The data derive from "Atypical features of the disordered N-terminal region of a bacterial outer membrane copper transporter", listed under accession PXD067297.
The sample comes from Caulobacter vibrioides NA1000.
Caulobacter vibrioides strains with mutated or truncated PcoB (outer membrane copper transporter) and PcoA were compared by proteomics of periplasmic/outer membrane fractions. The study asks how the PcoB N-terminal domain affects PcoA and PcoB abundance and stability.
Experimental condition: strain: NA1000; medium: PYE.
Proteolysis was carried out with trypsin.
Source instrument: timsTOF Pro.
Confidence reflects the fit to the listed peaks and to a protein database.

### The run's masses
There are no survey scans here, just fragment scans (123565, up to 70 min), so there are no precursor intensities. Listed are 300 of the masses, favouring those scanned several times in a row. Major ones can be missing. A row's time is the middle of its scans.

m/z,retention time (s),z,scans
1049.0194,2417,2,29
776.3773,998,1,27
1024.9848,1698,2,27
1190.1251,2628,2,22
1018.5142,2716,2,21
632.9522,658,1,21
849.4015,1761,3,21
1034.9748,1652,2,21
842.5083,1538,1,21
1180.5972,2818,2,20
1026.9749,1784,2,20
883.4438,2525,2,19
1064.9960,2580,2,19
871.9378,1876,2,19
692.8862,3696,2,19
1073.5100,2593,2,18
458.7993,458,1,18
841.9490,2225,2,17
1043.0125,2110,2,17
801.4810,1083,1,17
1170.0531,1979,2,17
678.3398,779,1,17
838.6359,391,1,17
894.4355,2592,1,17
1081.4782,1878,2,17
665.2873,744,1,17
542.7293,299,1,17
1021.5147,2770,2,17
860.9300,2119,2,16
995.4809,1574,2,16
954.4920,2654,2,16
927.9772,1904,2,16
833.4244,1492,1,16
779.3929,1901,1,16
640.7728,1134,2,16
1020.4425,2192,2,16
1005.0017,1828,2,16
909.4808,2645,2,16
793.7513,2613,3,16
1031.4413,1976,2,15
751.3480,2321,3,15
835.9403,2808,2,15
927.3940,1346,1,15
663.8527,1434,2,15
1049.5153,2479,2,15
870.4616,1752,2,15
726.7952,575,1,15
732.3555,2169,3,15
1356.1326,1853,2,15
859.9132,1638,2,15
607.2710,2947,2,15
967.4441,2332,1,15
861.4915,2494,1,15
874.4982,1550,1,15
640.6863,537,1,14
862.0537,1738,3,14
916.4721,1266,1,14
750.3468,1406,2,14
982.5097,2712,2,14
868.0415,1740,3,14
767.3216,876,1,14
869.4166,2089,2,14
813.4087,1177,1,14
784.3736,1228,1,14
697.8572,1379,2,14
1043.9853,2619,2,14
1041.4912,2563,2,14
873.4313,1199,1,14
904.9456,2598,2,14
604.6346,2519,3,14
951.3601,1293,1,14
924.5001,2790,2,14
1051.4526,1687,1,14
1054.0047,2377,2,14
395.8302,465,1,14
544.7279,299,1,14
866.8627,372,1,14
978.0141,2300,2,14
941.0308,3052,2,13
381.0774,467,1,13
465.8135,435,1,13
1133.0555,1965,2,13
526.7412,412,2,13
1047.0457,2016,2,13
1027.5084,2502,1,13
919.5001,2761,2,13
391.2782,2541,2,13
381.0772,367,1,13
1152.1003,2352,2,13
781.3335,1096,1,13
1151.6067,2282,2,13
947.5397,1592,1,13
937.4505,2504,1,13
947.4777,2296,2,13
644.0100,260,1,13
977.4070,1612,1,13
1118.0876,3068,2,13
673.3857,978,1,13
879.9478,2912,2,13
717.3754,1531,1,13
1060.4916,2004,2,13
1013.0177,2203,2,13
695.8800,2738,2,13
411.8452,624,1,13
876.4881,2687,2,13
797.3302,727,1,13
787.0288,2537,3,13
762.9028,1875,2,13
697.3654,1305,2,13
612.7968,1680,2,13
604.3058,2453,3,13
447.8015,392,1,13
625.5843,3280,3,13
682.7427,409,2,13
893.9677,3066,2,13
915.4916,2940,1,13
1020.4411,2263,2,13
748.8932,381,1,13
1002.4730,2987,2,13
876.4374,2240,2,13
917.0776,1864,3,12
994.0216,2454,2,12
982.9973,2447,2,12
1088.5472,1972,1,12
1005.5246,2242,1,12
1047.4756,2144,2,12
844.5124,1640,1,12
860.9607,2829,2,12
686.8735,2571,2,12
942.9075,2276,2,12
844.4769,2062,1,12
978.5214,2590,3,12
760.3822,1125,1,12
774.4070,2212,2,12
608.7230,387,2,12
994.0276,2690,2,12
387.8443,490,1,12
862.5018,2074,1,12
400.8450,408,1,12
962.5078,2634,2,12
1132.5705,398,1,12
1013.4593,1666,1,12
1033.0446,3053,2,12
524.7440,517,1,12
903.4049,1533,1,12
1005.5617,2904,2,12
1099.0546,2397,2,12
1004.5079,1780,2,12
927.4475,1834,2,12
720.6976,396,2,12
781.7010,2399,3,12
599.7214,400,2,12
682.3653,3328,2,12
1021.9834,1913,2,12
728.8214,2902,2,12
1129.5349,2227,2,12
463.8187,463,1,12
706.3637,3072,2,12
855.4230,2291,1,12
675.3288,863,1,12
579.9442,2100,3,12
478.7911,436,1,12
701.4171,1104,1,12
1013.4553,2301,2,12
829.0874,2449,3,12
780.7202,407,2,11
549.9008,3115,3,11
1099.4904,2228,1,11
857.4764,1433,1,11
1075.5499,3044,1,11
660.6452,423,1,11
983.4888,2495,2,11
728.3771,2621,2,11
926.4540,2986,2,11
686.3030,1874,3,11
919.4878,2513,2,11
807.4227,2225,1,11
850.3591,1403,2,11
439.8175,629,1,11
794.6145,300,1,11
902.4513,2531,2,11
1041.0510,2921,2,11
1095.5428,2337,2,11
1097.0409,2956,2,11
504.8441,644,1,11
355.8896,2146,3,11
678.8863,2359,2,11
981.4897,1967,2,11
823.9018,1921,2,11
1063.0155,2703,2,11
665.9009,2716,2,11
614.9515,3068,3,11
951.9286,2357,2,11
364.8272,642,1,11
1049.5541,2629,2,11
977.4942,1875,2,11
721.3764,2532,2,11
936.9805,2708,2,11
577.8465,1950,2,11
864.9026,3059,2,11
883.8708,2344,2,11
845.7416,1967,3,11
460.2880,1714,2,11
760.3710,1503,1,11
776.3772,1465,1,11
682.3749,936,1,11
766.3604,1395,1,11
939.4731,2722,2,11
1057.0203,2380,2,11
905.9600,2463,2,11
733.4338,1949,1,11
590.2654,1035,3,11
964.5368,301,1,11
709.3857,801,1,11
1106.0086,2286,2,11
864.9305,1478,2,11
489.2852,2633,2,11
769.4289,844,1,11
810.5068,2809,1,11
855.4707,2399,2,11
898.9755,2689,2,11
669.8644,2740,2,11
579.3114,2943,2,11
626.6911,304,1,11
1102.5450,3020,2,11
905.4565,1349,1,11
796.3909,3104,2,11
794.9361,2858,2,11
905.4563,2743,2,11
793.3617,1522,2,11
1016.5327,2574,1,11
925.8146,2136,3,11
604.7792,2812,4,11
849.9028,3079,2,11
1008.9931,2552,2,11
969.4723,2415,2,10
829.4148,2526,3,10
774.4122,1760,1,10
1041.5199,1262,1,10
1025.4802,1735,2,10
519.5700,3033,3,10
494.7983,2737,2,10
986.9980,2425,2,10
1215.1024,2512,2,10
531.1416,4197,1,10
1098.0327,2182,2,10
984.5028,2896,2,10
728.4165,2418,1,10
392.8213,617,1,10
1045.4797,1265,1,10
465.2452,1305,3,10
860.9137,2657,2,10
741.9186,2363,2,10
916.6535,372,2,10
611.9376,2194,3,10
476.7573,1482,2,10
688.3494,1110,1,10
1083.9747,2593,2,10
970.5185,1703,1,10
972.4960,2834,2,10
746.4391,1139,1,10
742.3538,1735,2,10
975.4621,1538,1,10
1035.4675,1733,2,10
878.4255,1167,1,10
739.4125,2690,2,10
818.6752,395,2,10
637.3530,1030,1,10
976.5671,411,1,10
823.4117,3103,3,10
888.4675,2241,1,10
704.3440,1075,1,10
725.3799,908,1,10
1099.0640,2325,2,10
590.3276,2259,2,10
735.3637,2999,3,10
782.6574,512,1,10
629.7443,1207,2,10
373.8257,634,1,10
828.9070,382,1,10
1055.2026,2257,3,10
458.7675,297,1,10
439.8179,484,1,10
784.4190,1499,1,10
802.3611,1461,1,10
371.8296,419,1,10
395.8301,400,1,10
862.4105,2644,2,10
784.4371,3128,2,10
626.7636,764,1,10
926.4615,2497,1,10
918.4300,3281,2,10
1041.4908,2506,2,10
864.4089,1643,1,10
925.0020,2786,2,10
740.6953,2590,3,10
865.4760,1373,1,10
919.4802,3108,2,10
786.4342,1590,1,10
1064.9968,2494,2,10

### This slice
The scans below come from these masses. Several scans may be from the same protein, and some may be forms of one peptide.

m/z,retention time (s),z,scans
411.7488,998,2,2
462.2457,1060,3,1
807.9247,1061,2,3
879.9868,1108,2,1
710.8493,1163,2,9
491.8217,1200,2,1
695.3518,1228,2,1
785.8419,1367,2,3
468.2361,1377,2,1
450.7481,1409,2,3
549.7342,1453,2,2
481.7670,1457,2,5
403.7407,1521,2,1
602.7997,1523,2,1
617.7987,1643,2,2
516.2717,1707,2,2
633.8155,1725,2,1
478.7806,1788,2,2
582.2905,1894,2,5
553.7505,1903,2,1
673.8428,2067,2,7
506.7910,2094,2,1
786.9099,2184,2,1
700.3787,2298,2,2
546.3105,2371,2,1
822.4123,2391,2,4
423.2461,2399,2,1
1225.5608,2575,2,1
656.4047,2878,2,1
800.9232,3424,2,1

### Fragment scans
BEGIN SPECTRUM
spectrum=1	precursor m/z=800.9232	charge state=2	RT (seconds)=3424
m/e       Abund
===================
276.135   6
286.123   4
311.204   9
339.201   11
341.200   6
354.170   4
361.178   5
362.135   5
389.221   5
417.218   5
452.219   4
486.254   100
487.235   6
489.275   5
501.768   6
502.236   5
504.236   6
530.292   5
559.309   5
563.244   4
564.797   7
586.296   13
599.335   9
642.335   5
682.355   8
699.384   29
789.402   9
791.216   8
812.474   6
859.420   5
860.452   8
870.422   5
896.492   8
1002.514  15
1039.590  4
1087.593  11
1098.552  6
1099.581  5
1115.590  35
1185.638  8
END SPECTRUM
Peak labels:
486.25,y5
1115.59,b11
1002.51,b10
1087.59,y11
789.40,b8
599.34,y6
487.24,int(PGAFN)
1098.55,b11-17
276.14,a3
417.22,b4
642.34,b7
389.22,a4
286.12,b3-18
Rank 1: MTALPGAFNVIPGAIE
Certainty: 0.90
Protein: N-carbamoyl-L-amino acid hydrolase (CCNA_02686, A0A0H3CAG9)

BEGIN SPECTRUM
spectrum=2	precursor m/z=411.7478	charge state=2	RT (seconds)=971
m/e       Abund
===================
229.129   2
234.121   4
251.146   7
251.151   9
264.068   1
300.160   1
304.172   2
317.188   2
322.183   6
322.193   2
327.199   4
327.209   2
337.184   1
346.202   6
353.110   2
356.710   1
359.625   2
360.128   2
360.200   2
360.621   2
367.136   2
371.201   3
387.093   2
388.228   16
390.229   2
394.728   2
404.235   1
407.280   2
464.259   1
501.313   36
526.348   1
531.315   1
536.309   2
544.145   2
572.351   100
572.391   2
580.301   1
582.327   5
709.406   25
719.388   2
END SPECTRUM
Peak labels:
572.35,y6
501.31,y5
709.41,y7
388.23,y4
251.15,b2
322.18,b3
327.20,int(AIAA)
371.20,y4-17
304.17,b3-18
229.13,y2-17
317.19,y3
300.16,y3-17
Rank 1: IHAIAAAR
Certainty: 0.99
Protein: N-carbamoyl-L-amino acid hydrolase (CCNA_02686, A0A0H3CAG9)

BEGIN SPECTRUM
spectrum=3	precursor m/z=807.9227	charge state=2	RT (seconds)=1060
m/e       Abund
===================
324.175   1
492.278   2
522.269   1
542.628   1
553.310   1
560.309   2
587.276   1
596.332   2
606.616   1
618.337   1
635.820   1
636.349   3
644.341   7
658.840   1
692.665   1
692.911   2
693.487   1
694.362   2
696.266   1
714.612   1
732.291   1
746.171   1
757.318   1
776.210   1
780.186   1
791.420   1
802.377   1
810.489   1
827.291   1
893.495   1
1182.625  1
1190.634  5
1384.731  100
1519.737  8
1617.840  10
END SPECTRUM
Peak labels:
1384.73,y12
644.34,y11^2+
1190.63,y10
636.35,y5
522.27,b5
635.82,y11-17^2+
893.50,y7
Rank 1: MVPPPEAEKPQHVR
Certainty: 0.90
Protein: Iron-sulfur cluster carrier protein (CCNA_02180, A0A0H3CBE0)

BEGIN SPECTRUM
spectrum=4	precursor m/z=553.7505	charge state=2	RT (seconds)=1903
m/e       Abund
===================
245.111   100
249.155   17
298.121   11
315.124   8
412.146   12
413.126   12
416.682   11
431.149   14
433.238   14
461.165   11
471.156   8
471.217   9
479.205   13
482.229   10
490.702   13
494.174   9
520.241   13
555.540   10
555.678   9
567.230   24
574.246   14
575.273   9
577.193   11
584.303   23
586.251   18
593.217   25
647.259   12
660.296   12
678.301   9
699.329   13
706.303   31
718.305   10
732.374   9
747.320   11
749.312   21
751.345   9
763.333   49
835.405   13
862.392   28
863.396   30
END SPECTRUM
Peak labels:
245.11,y2
763.33,b7
706.30,b6
863.40,b8 isotope
862.39,b8
593.22,b5
412.15,b4-18
413.13,b4-17
315.12,b3
Rank 1: DQADYIGVPE
Certainty: 0.98
Protein: Adenosylhomocysteinase (ahcY, Q9ABH0)

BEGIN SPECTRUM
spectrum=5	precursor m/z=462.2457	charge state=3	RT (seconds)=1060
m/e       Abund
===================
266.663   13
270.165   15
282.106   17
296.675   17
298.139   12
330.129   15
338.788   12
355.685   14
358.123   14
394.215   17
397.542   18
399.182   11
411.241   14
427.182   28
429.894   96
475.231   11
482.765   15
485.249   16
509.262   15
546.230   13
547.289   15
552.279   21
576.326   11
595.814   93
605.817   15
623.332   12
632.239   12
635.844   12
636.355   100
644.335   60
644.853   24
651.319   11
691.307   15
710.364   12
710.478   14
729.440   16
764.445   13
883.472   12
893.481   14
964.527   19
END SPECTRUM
Relative to scan 3, the neutral mass is about 230.12 Da lighter. Recurring here: that scan's y5, y7 and y11^2+.
Peak labels:
636.36,y5
429.89,y11^3+
595.81,y10^2+
644.34,y11^2+
427.18,int(PEAE)
964.53,y8
397.54,y10^3+
394.22,y3-17
330.13,int(EAE)
547.29,y9^2+
605.82,b11^2+
482.77,y8^2+
893.48,y7
411.24,y3
764.45,y6
298.14,int(PEA)
Rank 1: PPPEAEKPQHVR
Certainty: 0.99
Protein: Iron-sulfur cluster carrier protein (CCNA_02180, A0A0H3CBE0)

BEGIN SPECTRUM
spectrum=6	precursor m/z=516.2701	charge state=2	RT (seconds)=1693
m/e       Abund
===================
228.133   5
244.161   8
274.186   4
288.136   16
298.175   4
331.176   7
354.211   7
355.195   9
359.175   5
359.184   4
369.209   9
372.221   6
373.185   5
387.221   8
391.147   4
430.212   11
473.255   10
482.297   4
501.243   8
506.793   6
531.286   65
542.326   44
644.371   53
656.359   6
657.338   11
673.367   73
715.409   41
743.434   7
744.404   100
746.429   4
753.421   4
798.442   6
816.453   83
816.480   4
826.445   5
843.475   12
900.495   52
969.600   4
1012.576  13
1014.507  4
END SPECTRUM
Peak labels:
744.40,y7
673.37,y6
900.50,y9
542.33,y5
288.14,b3
843.48,y8
430.21,int(MGLQ)
355.20,y3-17
354.21,y3-18
331.18,a4
372.22,y3
228.13,int(GVA)
359.18,b4
826.45,y8-17
Rank 1: MGVAMGLQPK
Certainty: 0.99
Protein: Nonspecific lipid-transfer protein (CCNA_02337, A0A0H3CBU0)

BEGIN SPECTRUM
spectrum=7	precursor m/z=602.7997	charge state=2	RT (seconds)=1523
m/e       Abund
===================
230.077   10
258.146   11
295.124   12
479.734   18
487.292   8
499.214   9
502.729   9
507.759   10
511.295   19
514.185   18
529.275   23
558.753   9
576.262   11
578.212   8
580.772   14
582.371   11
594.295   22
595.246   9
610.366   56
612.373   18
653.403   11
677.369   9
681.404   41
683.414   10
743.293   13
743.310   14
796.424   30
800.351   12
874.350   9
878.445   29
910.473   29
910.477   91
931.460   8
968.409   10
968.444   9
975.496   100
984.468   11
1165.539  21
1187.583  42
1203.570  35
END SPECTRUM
Peak labels:
610.37,b6
681.40,b7
796.42,b8
910.47,b9
529.28,b10^2+
594.30,precursor-17^2+
511.30,b5
295.12,y2
258.15,int(VSA)
582.37,a6
595.25,y5
578.21,y5-17
Rank 1: RPVSAVADNFE
Certainty: 0.99
Protein: NAD kinase (nadK, P58056)

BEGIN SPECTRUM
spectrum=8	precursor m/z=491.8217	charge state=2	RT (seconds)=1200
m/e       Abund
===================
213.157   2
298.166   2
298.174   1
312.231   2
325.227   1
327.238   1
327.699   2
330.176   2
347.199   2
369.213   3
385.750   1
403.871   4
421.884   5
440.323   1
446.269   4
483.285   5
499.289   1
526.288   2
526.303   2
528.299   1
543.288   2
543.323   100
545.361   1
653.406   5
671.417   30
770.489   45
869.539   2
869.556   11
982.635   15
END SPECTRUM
Peak labels:
543.32,y5
770.49,y7
671.42,y6
982.64,precursor
869.56,y8
653.41,y6-18
446.27,y4
369.21,int(PVTA)
347.20,y3
526.30,y5-17
330.18,y3-17
213.16,b2
312.23,b3
327.70,y6-17^2+
298.17,int(PVT)
327.24,int(VVK)
440.32,b4
385.75,y7^2+
Rank 1: IVVKPVTAR
Certainty: 0.99
Protein: Single domain receiver protein CleC (cleC, A0A0H3CBT5)

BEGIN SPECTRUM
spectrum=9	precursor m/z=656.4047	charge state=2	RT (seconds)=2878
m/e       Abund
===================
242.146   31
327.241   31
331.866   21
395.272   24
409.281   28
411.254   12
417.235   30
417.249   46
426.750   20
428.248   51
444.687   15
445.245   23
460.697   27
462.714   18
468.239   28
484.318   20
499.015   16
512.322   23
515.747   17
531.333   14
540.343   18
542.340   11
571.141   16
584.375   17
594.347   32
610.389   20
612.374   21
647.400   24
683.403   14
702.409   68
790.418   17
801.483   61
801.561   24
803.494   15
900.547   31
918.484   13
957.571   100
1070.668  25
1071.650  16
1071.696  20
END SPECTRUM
Peak labels:
957.57,y10
702.41,y7
801.48,y8
417.25,y4
242.15,b3
900.55,y9
1070.67,y11
647.40,precursor-18^2+
610.39,b7
Rank 1: GLALGVVTAIAAQK
Certainty: 0.90
Protein: N-carbamoyl-L-amino acid hydrolase (CCNA_02686, A0A0H3CAG9)

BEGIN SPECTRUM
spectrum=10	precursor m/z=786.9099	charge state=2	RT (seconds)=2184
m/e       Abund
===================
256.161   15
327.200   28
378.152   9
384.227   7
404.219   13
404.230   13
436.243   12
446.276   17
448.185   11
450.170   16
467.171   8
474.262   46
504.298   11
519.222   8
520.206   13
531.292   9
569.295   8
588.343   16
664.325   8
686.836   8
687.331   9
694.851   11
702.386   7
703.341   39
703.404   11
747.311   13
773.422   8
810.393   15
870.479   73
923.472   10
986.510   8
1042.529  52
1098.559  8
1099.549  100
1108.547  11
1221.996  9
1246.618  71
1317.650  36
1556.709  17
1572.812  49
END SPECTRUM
Peak labels:
1099.55,y12
870.48,y9
1246.62,y13
1042.53,y11
1572.81,precursor
474.26,b5
703.34,b8
1317.65,y14
327.20,b4
446.28,a5
588.34,y6
256.16,b3
404.23,y4
694.85,y15^2+
531.29,b6
1098.56,b12
773.42,y8
702.39,y7
Rank 1: ALAAFGGDPANIASAAR
Certainty: 0.99
Protein: N-carbamoyl-L-amino acid hydrolase (CCNA_02686, A0A0H3CAG9)

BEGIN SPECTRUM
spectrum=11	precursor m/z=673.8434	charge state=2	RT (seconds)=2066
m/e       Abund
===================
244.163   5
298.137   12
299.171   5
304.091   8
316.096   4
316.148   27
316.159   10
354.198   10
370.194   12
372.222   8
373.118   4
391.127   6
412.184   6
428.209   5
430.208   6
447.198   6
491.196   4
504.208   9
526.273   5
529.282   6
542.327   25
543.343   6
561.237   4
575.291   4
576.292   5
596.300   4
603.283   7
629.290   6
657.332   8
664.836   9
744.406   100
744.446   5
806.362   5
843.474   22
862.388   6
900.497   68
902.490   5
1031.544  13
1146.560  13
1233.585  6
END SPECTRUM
Relative to scan 6, the neutral mass is about 315.15 Da heavier. The peaks in common include scan 6's y3, y5, y7, y8 and y9. Shifted by that mass: that scan's b3 to 603.28 (b6 here).
Peak labels:
744.41,y7
900.50,y9
316.15,b3
542.33,y5
843.47,y8
1031.54,y10
1146.56,y11
298.14,b3-18
664.84,precursor-18^2+
504.21,b5
372.22,y3
603.28,b6
391.13,int(SDMG)
447.20,b4
862.39,b9
430.21,int(MGLQ)
1233.59,y12
299.17,int(GLQ)
244.16,y2
Rank 1: LSDMGVAMGLQPK
Certainty: 0.99
Protein: Nonspecific lipid-transfer protein (CCNA_02337, A0A0H3CBU0)

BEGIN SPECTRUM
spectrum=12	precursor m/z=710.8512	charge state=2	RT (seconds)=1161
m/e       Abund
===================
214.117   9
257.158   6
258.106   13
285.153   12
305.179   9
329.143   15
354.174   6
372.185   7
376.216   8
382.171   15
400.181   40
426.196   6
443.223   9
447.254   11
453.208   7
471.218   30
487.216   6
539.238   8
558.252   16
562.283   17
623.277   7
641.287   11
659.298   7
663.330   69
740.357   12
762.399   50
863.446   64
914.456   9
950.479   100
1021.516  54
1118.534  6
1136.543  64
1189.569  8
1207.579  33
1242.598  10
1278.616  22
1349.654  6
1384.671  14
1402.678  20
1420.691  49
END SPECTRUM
Peak labels:
950.48,y10
663.33,y7
863.45,y9
1136.54,y12
1021.52,y11
762.40,y8
1420.69,precursor
400.18,b5
1207.58,y13
471.22,b6
1278.62,y14
562.28,y6
558.25,b7
382.17,b5-18
329.14,int(AAAD)
258.11,int(AAD)
740.36,b9-18
285.15,b4
641.29,b8-18
447.25,y5
443.22,a6
305.18,y3
214.12,b3
376.22,y4
1189.57,y13-18
453.21,b6-18
659.30,b8
372.19,a5
1349.65,y15
257.16,a4
1118.53,y12-18
Rank 1: AAAADASTVTDAASAK
Certainty: 0.99
Protein: Lipoprotein (CCNA_03938, A0A0H3IXN5)

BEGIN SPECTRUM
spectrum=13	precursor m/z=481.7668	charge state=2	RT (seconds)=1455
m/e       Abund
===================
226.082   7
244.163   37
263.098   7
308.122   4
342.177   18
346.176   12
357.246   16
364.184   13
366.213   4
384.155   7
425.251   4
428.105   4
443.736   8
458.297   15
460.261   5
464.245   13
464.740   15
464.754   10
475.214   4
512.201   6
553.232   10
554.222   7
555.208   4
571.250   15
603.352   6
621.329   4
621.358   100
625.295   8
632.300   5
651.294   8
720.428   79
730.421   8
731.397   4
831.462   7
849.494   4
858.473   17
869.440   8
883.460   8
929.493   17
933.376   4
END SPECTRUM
Peak labels:
621.36,y5
720.43,y6
244.16,y2
342.18,b3
357.25,y3
458.30,y4
364.18,int(VYT)
346.18,int(VYT-18)
226.08,b2-17
831.46,y7-17
603.35,y5-18
Rank 1: NQVYTLPK
Certainty: 0.99
Protein: Adenosylhomocysteinase (ahcY, Q9ABH0)

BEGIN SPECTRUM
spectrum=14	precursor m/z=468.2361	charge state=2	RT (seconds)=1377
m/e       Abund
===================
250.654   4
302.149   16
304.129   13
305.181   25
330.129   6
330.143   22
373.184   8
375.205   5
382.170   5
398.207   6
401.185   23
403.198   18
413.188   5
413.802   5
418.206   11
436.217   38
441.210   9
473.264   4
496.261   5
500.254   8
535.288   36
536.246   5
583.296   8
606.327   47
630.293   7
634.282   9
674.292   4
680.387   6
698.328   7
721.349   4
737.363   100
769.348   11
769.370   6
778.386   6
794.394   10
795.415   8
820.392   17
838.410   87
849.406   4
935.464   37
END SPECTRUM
Peak labels:
737.36,y7
838.41,y8
606.33,y6
436.22,y4
935.46,precursor
535.29,y5
305.18,y3
401.19,b4
330.14,b3
403.20,int(TMAV)
820.39,y8-18
302.15,a3
304.13,int(TMA)
418.21,y4-18
500.25,b5
Rank 1: PTMAVMTGK
Certainty: 0.99
Protein: Nonspecific lipid-transfer protein (CCNA_02337, A0A0H3CBU0)

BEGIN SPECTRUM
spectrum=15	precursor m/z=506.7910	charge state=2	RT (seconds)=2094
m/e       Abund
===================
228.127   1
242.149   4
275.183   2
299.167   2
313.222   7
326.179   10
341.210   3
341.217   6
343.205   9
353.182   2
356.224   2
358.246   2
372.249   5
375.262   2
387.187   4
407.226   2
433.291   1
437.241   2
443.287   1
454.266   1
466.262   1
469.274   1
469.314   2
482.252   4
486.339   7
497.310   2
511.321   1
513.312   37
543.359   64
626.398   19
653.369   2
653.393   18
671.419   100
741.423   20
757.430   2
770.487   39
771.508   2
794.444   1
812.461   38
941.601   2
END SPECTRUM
Peak labels:
812.46,y8
513.31,y5
741.42,y7
626.40,y6
326.18,y3-17
343.21,y3
387.19,b4
454.27,y9-18^2+
794.44,y8-18
Rank 1: SLADLGLPAR
Certainty: 0.99
Protein: N-carbamoyl-L-amino acid hydrolase (CCNA_02686, A0A0H3CAG9)

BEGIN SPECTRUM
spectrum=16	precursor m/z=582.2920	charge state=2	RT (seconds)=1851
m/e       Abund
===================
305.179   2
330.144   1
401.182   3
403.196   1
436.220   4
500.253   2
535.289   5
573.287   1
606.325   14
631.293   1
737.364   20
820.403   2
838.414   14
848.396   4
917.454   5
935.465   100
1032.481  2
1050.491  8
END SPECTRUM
Compared with scan 14, the neutral mass is about 228.11 Da heavier. Recurring here: scan 14's y3, y4, y5, y6, y7 and y8.
Peak labels:
935.47,y9
737.36,y7
838.41,y8
606.33,y6
1050.49,y10
917.45,y9-18
535.29,y5
436.22,y4
401.18,int(PTMA)
305.18,y3
500.25,int(PTMAV)
820.40,y8-18
1032.48,y10-18
631.29,int(PTMAVM)
403.20,int(TMAV)
573.29,precursor-18^2+
330.14,int(PTM)
Rank 1: LDPTMAVMTGK
Certainty: 0.99
Protein: Nonspecific lipid-transfer protein (CCNA_02337, A0A0H3CBU0)

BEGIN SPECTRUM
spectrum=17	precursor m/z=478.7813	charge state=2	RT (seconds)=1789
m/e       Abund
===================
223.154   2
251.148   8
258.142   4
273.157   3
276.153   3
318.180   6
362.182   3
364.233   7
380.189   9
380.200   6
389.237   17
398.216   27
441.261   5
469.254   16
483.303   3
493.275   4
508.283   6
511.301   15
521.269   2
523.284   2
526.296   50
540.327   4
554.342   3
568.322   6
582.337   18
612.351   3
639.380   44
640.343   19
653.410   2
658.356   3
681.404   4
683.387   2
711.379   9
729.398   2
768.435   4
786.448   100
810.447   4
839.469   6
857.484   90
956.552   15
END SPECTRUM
Peak labels:
786.45,y6
857.48,y7
526.30,y4
639.38,y5
398.22,int(FLH)
389.24,y3
469.25,int(AFLH)
511.30,int(FLHL)
956.55,precursor
380.19,int(HLE)
251.15,int(LH)
364.23,int(LHL)
508.28,y4-18
318.18,b3
568.32,b5
839.47,y7-18
258.14,y2-18
540.33,a5
493.28,int(LHLE)
810.45,b7
768.44,y6-18
681.40,b6
362.18,int(HLE-18)
276.15,y2
653.41,a6
223.15,int(LH-28)
Rank 1: VAFLHLEK
Certainty: 0.99
Protein: Adenosylhomocysteinase (ahcY, Q9ABH0)

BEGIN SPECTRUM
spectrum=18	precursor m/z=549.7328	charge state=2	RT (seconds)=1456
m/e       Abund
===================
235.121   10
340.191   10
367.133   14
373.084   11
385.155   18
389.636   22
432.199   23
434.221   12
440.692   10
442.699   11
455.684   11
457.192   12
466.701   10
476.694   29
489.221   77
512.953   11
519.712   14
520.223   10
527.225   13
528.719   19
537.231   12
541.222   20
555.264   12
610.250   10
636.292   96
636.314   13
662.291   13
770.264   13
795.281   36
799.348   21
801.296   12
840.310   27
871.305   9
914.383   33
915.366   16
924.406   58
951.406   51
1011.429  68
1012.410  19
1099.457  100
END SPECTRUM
Peak labels:
636.29,y5
489.22,y4
1011.43,y8
914.38,y7
432.20,y3
799.35,y6
541.22,precursor-17^2+
610.25,b5
Rank 1: SPDYFGPC[Carbamidomethyl]R
Certainty: 0.99
Protein: Single domain receiver protein CleC (cleC, A0A0H3CBT5)

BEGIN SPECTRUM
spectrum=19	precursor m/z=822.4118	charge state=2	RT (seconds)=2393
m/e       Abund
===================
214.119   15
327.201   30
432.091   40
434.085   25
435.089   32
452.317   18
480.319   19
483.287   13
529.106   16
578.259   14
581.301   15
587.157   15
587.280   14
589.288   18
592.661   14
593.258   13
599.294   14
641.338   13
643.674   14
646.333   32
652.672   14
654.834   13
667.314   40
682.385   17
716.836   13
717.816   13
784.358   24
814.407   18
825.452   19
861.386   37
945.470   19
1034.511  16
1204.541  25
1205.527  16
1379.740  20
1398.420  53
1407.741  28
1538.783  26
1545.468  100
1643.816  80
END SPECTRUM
Peak labels:
1643.82,precursor
667.31,y6
861.39,y8
327.20,b3
1407.74,b14
1538.78,b15
1204.54,y12
1379.74,a14
682.39,b7
581.30,b12^2+
654.83,b13^2+
Rank 1: LVNLGNATGHPSFVMS
Certainty: 0.99
Protein: Adenosylhomocysteinase (ahcY, Q9ABH0)

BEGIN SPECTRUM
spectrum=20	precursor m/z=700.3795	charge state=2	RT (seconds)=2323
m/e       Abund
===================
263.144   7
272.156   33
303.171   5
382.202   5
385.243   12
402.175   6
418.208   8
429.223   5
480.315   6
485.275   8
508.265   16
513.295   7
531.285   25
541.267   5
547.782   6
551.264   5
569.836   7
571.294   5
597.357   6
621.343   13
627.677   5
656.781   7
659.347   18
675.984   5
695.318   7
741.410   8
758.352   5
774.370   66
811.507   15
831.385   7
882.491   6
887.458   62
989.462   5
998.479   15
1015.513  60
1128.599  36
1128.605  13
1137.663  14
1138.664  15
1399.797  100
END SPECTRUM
Peak labels:
774.37,y6
887.46,y7
1015.51,y8
1128.60,y9
272.16,b3
531.29,y4
659.35,y5
508.27,y8^2+
998.48,y8-17
621.34,y10^2+
385.24,b4
418.21,y3
741.41,b7
513.30,b5
Rank 1: SALIQLDQLDQR
Certainty: 0.99
Protein: Cell division protein FtsQ (ftsQ, B8H082)

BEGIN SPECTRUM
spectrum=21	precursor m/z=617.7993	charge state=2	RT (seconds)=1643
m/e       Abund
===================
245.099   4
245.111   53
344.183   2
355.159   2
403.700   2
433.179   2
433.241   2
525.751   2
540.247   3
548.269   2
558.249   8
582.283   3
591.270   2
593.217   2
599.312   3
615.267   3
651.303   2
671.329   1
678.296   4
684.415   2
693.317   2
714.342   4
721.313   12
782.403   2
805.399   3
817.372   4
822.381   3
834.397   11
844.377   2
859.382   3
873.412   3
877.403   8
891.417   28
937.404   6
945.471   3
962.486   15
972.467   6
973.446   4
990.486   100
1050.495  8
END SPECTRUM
Relative to scan 4, the neutral mass is about 128.10 Da heavier. Shared peaks include scan 4's y2. Shifted by that mass: that scan's b5 to 721.31 (b6 here), b6 to 834.40 (b7 here), b7 to 891.42 (b8 here), b8 to 990.49 (b9 here).
Peak labels:
990.49,b9
245.11,y2
891.42,b8
962.49,a9
721.31,b6
834.40,b7
558.25,b5
972.47,b9-18
817.37,b7-17
873.41,b8-18
344.18,y3
693.32,a6
355.16,b3-17
433.24,int(YIGV)
Rank 1: KDQADYIGVPE
Certainty: 0.99
Protein: Adenosylhomocysteinase (ahcY, Q9ABH0)

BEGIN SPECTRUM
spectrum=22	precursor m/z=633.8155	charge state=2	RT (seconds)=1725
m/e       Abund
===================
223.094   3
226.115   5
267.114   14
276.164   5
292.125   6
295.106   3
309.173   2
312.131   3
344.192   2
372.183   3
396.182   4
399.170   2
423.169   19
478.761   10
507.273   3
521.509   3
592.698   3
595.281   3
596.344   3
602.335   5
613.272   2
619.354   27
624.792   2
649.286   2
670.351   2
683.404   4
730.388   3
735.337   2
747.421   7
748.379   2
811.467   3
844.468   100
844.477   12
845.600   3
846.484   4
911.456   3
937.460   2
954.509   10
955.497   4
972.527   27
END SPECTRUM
Peak labels:
844.47,y7
972.53,y8
619.35,y5
423.17,b3
267.11,a2
954.51,y8-18
747.42,y6
602.34,y5-17
276.16,y2
955.50,y8-17
295.11,b2
730.39,y6-17
670.35,int(PQPFVT)
Rank 1: MYQPQPFVTR
Certainty: 0.99
Protein: NAD kinase (nadK, P58056)

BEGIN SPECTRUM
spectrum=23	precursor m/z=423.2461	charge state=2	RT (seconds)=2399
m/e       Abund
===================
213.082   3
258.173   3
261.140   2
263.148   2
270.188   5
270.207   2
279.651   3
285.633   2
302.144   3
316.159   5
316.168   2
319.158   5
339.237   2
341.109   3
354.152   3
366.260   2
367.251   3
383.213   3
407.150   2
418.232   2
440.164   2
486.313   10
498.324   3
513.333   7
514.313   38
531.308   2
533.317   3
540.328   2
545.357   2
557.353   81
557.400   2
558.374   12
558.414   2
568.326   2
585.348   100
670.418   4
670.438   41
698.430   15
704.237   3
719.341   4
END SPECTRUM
Peak labels:
585.35,b5
557.35,a5
670.44,a6
514.31,b4
698.43,b6
486.31,a4
270.19,b2
367.25,b3
568.33,b5-17
261.14,y2
Rank 1: RLPFAIE
Certainty: 0.90
Protein: N-carbamoyl-L-amino acid hydrolase (CCNA_02686, A0A0H3CAG9)

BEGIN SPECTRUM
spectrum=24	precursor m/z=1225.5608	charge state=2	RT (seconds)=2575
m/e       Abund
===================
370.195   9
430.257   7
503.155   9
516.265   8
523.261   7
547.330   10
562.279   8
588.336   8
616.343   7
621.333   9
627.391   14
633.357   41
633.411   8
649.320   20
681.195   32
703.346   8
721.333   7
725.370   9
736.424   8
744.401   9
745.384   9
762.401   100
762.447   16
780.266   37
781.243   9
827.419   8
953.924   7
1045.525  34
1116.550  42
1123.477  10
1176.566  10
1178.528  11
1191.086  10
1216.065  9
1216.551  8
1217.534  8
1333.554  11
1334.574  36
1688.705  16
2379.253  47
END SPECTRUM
Peak labels:
762.40,y8
744.40,y8-18
1216.07,precursor-18^2+
745.38,y8-17
562.28,y6
1216.55,precursor-17^2+
Rank 1: EEAGADDAAAKAAAADASTVTDAASAK picked at isotope +1
Certainty: 0.35
Protein: Lipoprotein (CCNA_03938, A0A0H3IXN5), if the peptide is right

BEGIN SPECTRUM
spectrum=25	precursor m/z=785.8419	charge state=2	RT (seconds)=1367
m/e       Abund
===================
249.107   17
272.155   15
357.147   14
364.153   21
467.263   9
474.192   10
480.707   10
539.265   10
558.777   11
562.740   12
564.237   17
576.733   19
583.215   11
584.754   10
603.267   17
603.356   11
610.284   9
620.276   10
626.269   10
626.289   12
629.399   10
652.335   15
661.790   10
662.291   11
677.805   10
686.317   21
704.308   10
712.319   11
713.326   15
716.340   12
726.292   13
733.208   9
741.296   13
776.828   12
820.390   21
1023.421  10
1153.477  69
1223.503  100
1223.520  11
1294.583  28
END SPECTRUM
Peak labels:
1223.50,b12
576.73,b11^2+
249.11,y2
741.30,b7
716.34,y7
776.83,precursor-18^2+
662.29,b13^2+ isotope
712.32,b14^2+
661.79,b13^2+
1023.42,b10
Rank 1: C[Carbamidomethyl]EGGISHNPAEAVTE
Certainty: 0.99
Protein: N-carbamoyl-L-amino acid hydrolase (CCNA_02686, A0A0H3CAG9)

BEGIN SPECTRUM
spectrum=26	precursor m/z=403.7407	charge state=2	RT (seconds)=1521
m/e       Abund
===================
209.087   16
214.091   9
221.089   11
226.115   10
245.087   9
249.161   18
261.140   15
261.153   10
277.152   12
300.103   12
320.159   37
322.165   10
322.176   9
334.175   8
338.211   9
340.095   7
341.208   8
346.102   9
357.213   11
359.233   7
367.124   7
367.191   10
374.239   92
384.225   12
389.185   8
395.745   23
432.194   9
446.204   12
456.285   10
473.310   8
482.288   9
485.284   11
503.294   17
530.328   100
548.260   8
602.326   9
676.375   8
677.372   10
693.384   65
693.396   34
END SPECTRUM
Peak labels:
530.33,y5
374.24,y3
320.16,int(YGV)
693.40,y6
249.16,a2
277.15,b2
384.23,int(GVLN)
357.21,y3-17
261.15,y2
456.29,y4-17
334.18,b3
473.31,y4
676.38,y6-17
Rank 1: LYGVLNK
Certainty: 0.98
Protein: Glutathione S-transferase (CCNA_02516, A0A0H3CAQ4)

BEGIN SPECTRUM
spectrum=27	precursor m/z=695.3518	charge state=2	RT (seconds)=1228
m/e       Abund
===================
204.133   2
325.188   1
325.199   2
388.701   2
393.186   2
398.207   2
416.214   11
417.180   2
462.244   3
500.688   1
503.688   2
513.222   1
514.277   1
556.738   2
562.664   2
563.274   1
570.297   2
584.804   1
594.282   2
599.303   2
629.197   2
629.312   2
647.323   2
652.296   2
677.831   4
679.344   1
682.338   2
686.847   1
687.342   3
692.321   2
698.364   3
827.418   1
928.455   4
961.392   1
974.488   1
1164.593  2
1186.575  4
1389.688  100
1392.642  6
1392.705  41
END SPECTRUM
Peak labels:
1389.69,precursor
416.21,y4
1186.58,b10
928.46,y8
462.24,b4
698.36,b6
204.13,y2
599.30,b5
692.32,y6
1164.59,y10
398.21,y4-18
974.49,b8
686.85,precursor-17^2+
827.42,b7
563.27,y5
325.19,b3
Rank 1: PQVHHVEFPDGK
Certainty: 0.99
Protein: Adenosylhomocysteinase (ahcY, Q9ABH0)

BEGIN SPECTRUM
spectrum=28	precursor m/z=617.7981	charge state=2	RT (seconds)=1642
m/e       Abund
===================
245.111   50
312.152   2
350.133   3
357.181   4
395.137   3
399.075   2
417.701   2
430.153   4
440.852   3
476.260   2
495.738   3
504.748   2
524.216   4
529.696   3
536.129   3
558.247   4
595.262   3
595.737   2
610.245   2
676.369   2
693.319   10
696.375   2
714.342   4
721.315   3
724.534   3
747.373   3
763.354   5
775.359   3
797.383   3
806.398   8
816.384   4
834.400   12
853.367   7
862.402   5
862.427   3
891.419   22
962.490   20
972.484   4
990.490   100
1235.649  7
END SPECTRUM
Same precursor as scan 21 and at about the same time. The peaks in common include that scan's b5, b6, b7, b8, b9 and y2.
Peak labels:
990.49,b9
245.11,y2
891.42,b8
962.49,a9
834.40,b7
693.32,a6
806.40,a7
816.38,b7-18
972.48,b9-18
558.25,b5
350.13,int(ADY)
721.32,b6
417.70,b7^2+
Rank 1: KDQADYIGVPE
Certainty: 0.99
Protein: Adenosylhomocysteinase (ahcY, Q9ABH0)

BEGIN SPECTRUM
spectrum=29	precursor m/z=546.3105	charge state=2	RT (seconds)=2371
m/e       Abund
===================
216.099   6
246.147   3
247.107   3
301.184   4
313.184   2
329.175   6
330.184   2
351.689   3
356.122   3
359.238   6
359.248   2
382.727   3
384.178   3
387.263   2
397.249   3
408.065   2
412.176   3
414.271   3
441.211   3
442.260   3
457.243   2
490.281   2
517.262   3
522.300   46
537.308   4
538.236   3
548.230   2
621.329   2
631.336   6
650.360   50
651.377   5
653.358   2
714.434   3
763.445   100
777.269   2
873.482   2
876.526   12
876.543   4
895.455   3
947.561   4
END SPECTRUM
Peak labels:
763.45,y6
650.36,y5
522.30,y4
876.53,y7
359.24,y3
216.10,b3
947.56,y8
537.31,precursor-18^2+
442.26,b5
414.27,a5
Rank 1: SGAILQYLAR
Certainty: 0.99
Protein: Glutathione S-transferase (CCNA_02516, A0A0H3CAQ4)

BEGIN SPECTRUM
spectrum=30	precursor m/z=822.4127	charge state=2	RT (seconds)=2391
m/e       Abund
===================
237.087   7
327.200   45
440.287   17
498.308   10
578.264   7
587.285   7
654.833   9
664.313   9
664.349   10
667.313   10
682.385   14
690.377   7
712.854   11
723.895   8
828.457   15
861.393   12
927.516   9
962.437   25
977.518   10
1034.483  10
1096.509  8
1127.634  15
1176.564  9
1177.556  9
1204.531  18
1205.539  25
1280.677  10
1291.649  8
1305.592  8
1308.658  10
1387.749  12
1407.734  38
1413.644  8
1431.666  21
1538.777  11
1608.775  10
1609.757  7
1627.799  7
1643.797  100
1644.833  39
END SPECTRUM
The same precursor as scan 19 and at about the same time. Shared peaks include that scan's b3, b7, b13^2+, b14, b15, y6, y8 and y12.
Peak labels:
327.20,b3
1407.73,b14
1205.54,y12 isotope
962.44,y9
1431.67,y14
1204.53,y12
440.29,b4
682.39,b7
861.39,y8
1538.78,b15
977.52,b10
1280.68,a13
1308.66,b13
667.31,y6
654.83,b13^2+
1291.65,b13-17
1413.64,y14-18
237.09,y2
Rank 1: LVNLGNATGHPSFVMS
Certainty: 0.99
Protein: Adenosylhomocysteinase (ahcY, Q9ABH0)

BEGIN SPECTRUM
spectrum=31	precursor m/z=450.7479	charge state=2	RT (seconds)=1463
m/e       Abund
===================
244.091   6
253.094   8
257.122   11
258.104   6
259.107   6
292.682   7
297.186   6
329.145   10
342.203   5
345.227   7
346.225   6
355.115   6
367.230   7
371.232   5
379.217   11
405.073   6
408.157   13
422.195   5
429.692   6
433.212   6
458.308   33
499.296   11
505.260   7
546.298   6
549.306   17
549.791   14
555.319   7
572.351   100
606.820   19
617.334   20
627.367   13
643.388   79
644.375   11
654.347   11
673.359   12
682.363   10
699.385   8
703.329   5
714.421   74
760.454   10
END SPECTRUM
Peak labels:
572.35,y5
643.39,y6
714.42,y7
458.31,y4
257.12,int(AAN)
329.15,b4
345.23,y3
555.32,y5-17
Rank 1: DAAANLIGR
Certainty: 0.99
Protein: N-carbamoyl-L-amino acid hydrolase (CCNA_02686, A0A0H3CAG9)

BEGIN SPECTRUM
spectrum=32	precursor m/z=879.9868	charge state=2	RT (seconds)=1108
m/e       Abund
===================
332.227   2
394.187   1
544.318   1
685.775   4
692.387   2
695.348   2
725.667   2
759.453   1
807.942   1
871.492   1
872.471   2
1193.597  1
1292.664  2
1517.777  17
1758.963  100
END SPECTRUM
Peak labels:
1758.96,precursor
1517.78,y13
1292.66,y11
332.23,y3
1193.60,y10
Rank 1: IKPQVHHVEFPDGKK
Certainty: 0.90
Protein: Adenosylhomocysteinase (ahcY, Q9ABH0)

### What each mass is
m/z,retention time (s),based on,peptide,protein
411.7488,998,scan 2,IHAIAAAR,N-carbamoyl-L-amino acid hydrolase (A0A0H3CAG9)
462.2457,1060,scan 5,PPPEAEKPQHVR,Iron-sulfur cluster carrier protein (A0A0H3CBE0)
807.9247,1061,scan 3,MVPPPEAEKPQHVR,Iron-sulfur cluster carrier protein (A0A0H3CBE0)
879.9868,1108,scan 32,IKPQVHHVEFPDGKK,ahcY
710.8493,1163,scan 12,AAAADASTVTDAASAK,Lipoprotein (A0A0H3IXN5)
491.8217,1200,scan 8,IVVKPVTAR,cleC
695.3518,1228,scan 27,PQVHHVEFPDGK,ahcY
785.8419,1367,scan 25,C[Carbamidomethyl]EGGISHNPAEAVTE,N-carbamoyl-L-amino acid hydrolase (A0A0H3CAG9)
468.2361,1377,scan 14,PTMAVMTGK,Nonspecific lipid-transfer protein (A0A0H3CBU0)
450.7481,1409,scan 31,DAAANLIGR,N-carbamoyl-L-amino acid hydrolase (A0A0H3CAG9)
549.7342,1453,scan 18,SPDYFGPC[Carbamidomethyl]R,cleC
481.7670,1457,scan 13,NQVYTLPK,ahcY
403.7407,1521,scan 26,LYGVLNK,Glutathione S-transferase (A0A0H3CAQ4)
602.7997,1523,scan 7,RPVSAVADNFE,nadK
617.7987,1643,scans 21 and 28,KDQADYIGVPE,ahcY
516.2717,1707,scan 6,MGVAMGLQPK,Nonspecific lipid-transfer protein (A0A0H3CBU0)
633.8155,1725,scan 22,MYQPQPFVTR,nadK
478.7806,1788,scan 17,VAFLHLEK,ahcY
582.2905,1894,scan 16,LDPTMAVMTGK,Nonspecific lipid-transfer protein (A0A0H3CBU0)
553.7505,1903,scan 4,DQADYIGVPE,ahcY
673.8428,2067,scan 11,LSDMGVAMGLQPK,Nonspecific lipid-transfer protein (A0A0H3CBU0)
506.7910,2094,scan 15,SLADLGLPAR,N-carbamoyl-L-amino acid hydrolase (A0A0H3CAG9)
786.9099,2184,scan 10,ALAAFGGDPANIASAAR,N-carbamoyl-L-amino acid hydrolase (A0A0H3CAG9)
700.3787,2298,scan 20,SALIQLDQLDQR,ftsQ
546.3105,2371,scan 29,SGAILQYLAR,Glutathione S-transferase (A0A0H3CAQ4)
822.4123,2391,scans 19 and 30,LVNLGNATGHPSFVMS,ahcY
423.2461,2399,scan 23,RLPFAIE,N-carbamoyl-L-amino acid hydrolase (A0A0H3CAG9)
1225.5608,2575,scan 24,EEAGADDAAAKAAAADASTVTDAASAK picked at isotope +1 (only a guess),"Lipoprotein (A0A0H3IXN5), if the peptide is right"
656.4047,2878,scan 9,GLALGVVTAIAAQK,N-carbamoyl-L-amino acid hydrolase (A0A0H3CAG9)
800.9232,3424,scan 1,MTALPGAFNVIPGAIE,N-carbamoyl-L-amino acid hydrolase (A0A0H3CAG9)

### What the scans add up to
- Scans 1, 2, 9, 10, 15, 23, 25 and 31: 8 peptides of N-carbamoyl-L-amino acid hydrolase (CCNA_02686, A0A0H3CAG9). These scans cover residues 60-68, 116-122, 166-182, 205-218, 271-286, 310-317, 345-354 and 380-394 of its 427 residues.
- Scans 3 and 5: 2 peptides of Iron-sulfur cluster carrier protein (CCNA_02180, A0A0H3CBE0). These scans cover residues 103-116 of its 366 residues.
- Scans 4, 13, 17, 19, 21, 27, 28, 30 and 32: 7 peptides of Adenosylhomocysteinase (ahcY, Q9ABH0). These scans cover residues 352-366, 375-390, 412-419, 425-432 and 442-452 of its 463 residues.
- Scans 6, 11, 14 and 16: 4 peptides of Nonspecific lipid-transfer protein (CCNA_02337, A0A0H3CBU0). These scans cover residues 68-78 and 81-93 of its 102 residues.
- Scans 7 and 22: 2 peptides of NAD kinase (nadK, P58056). These scans cover residues 1-10 and 212-222 of its 260 residues.
- Scans 8 and 18: 2 peptides of Single domain receiver protein CleC (cleC, A0A0H3CBT5). These scans cover residues 110-118 and 137-145 of its 172 residues.
- Scans 26 and 29: 2 peptides of Glutathione S-transferase (CCNA_02516, A0A0H3CAQ4). These scans cover residues 74-83 and 148-154 of its 241 residues.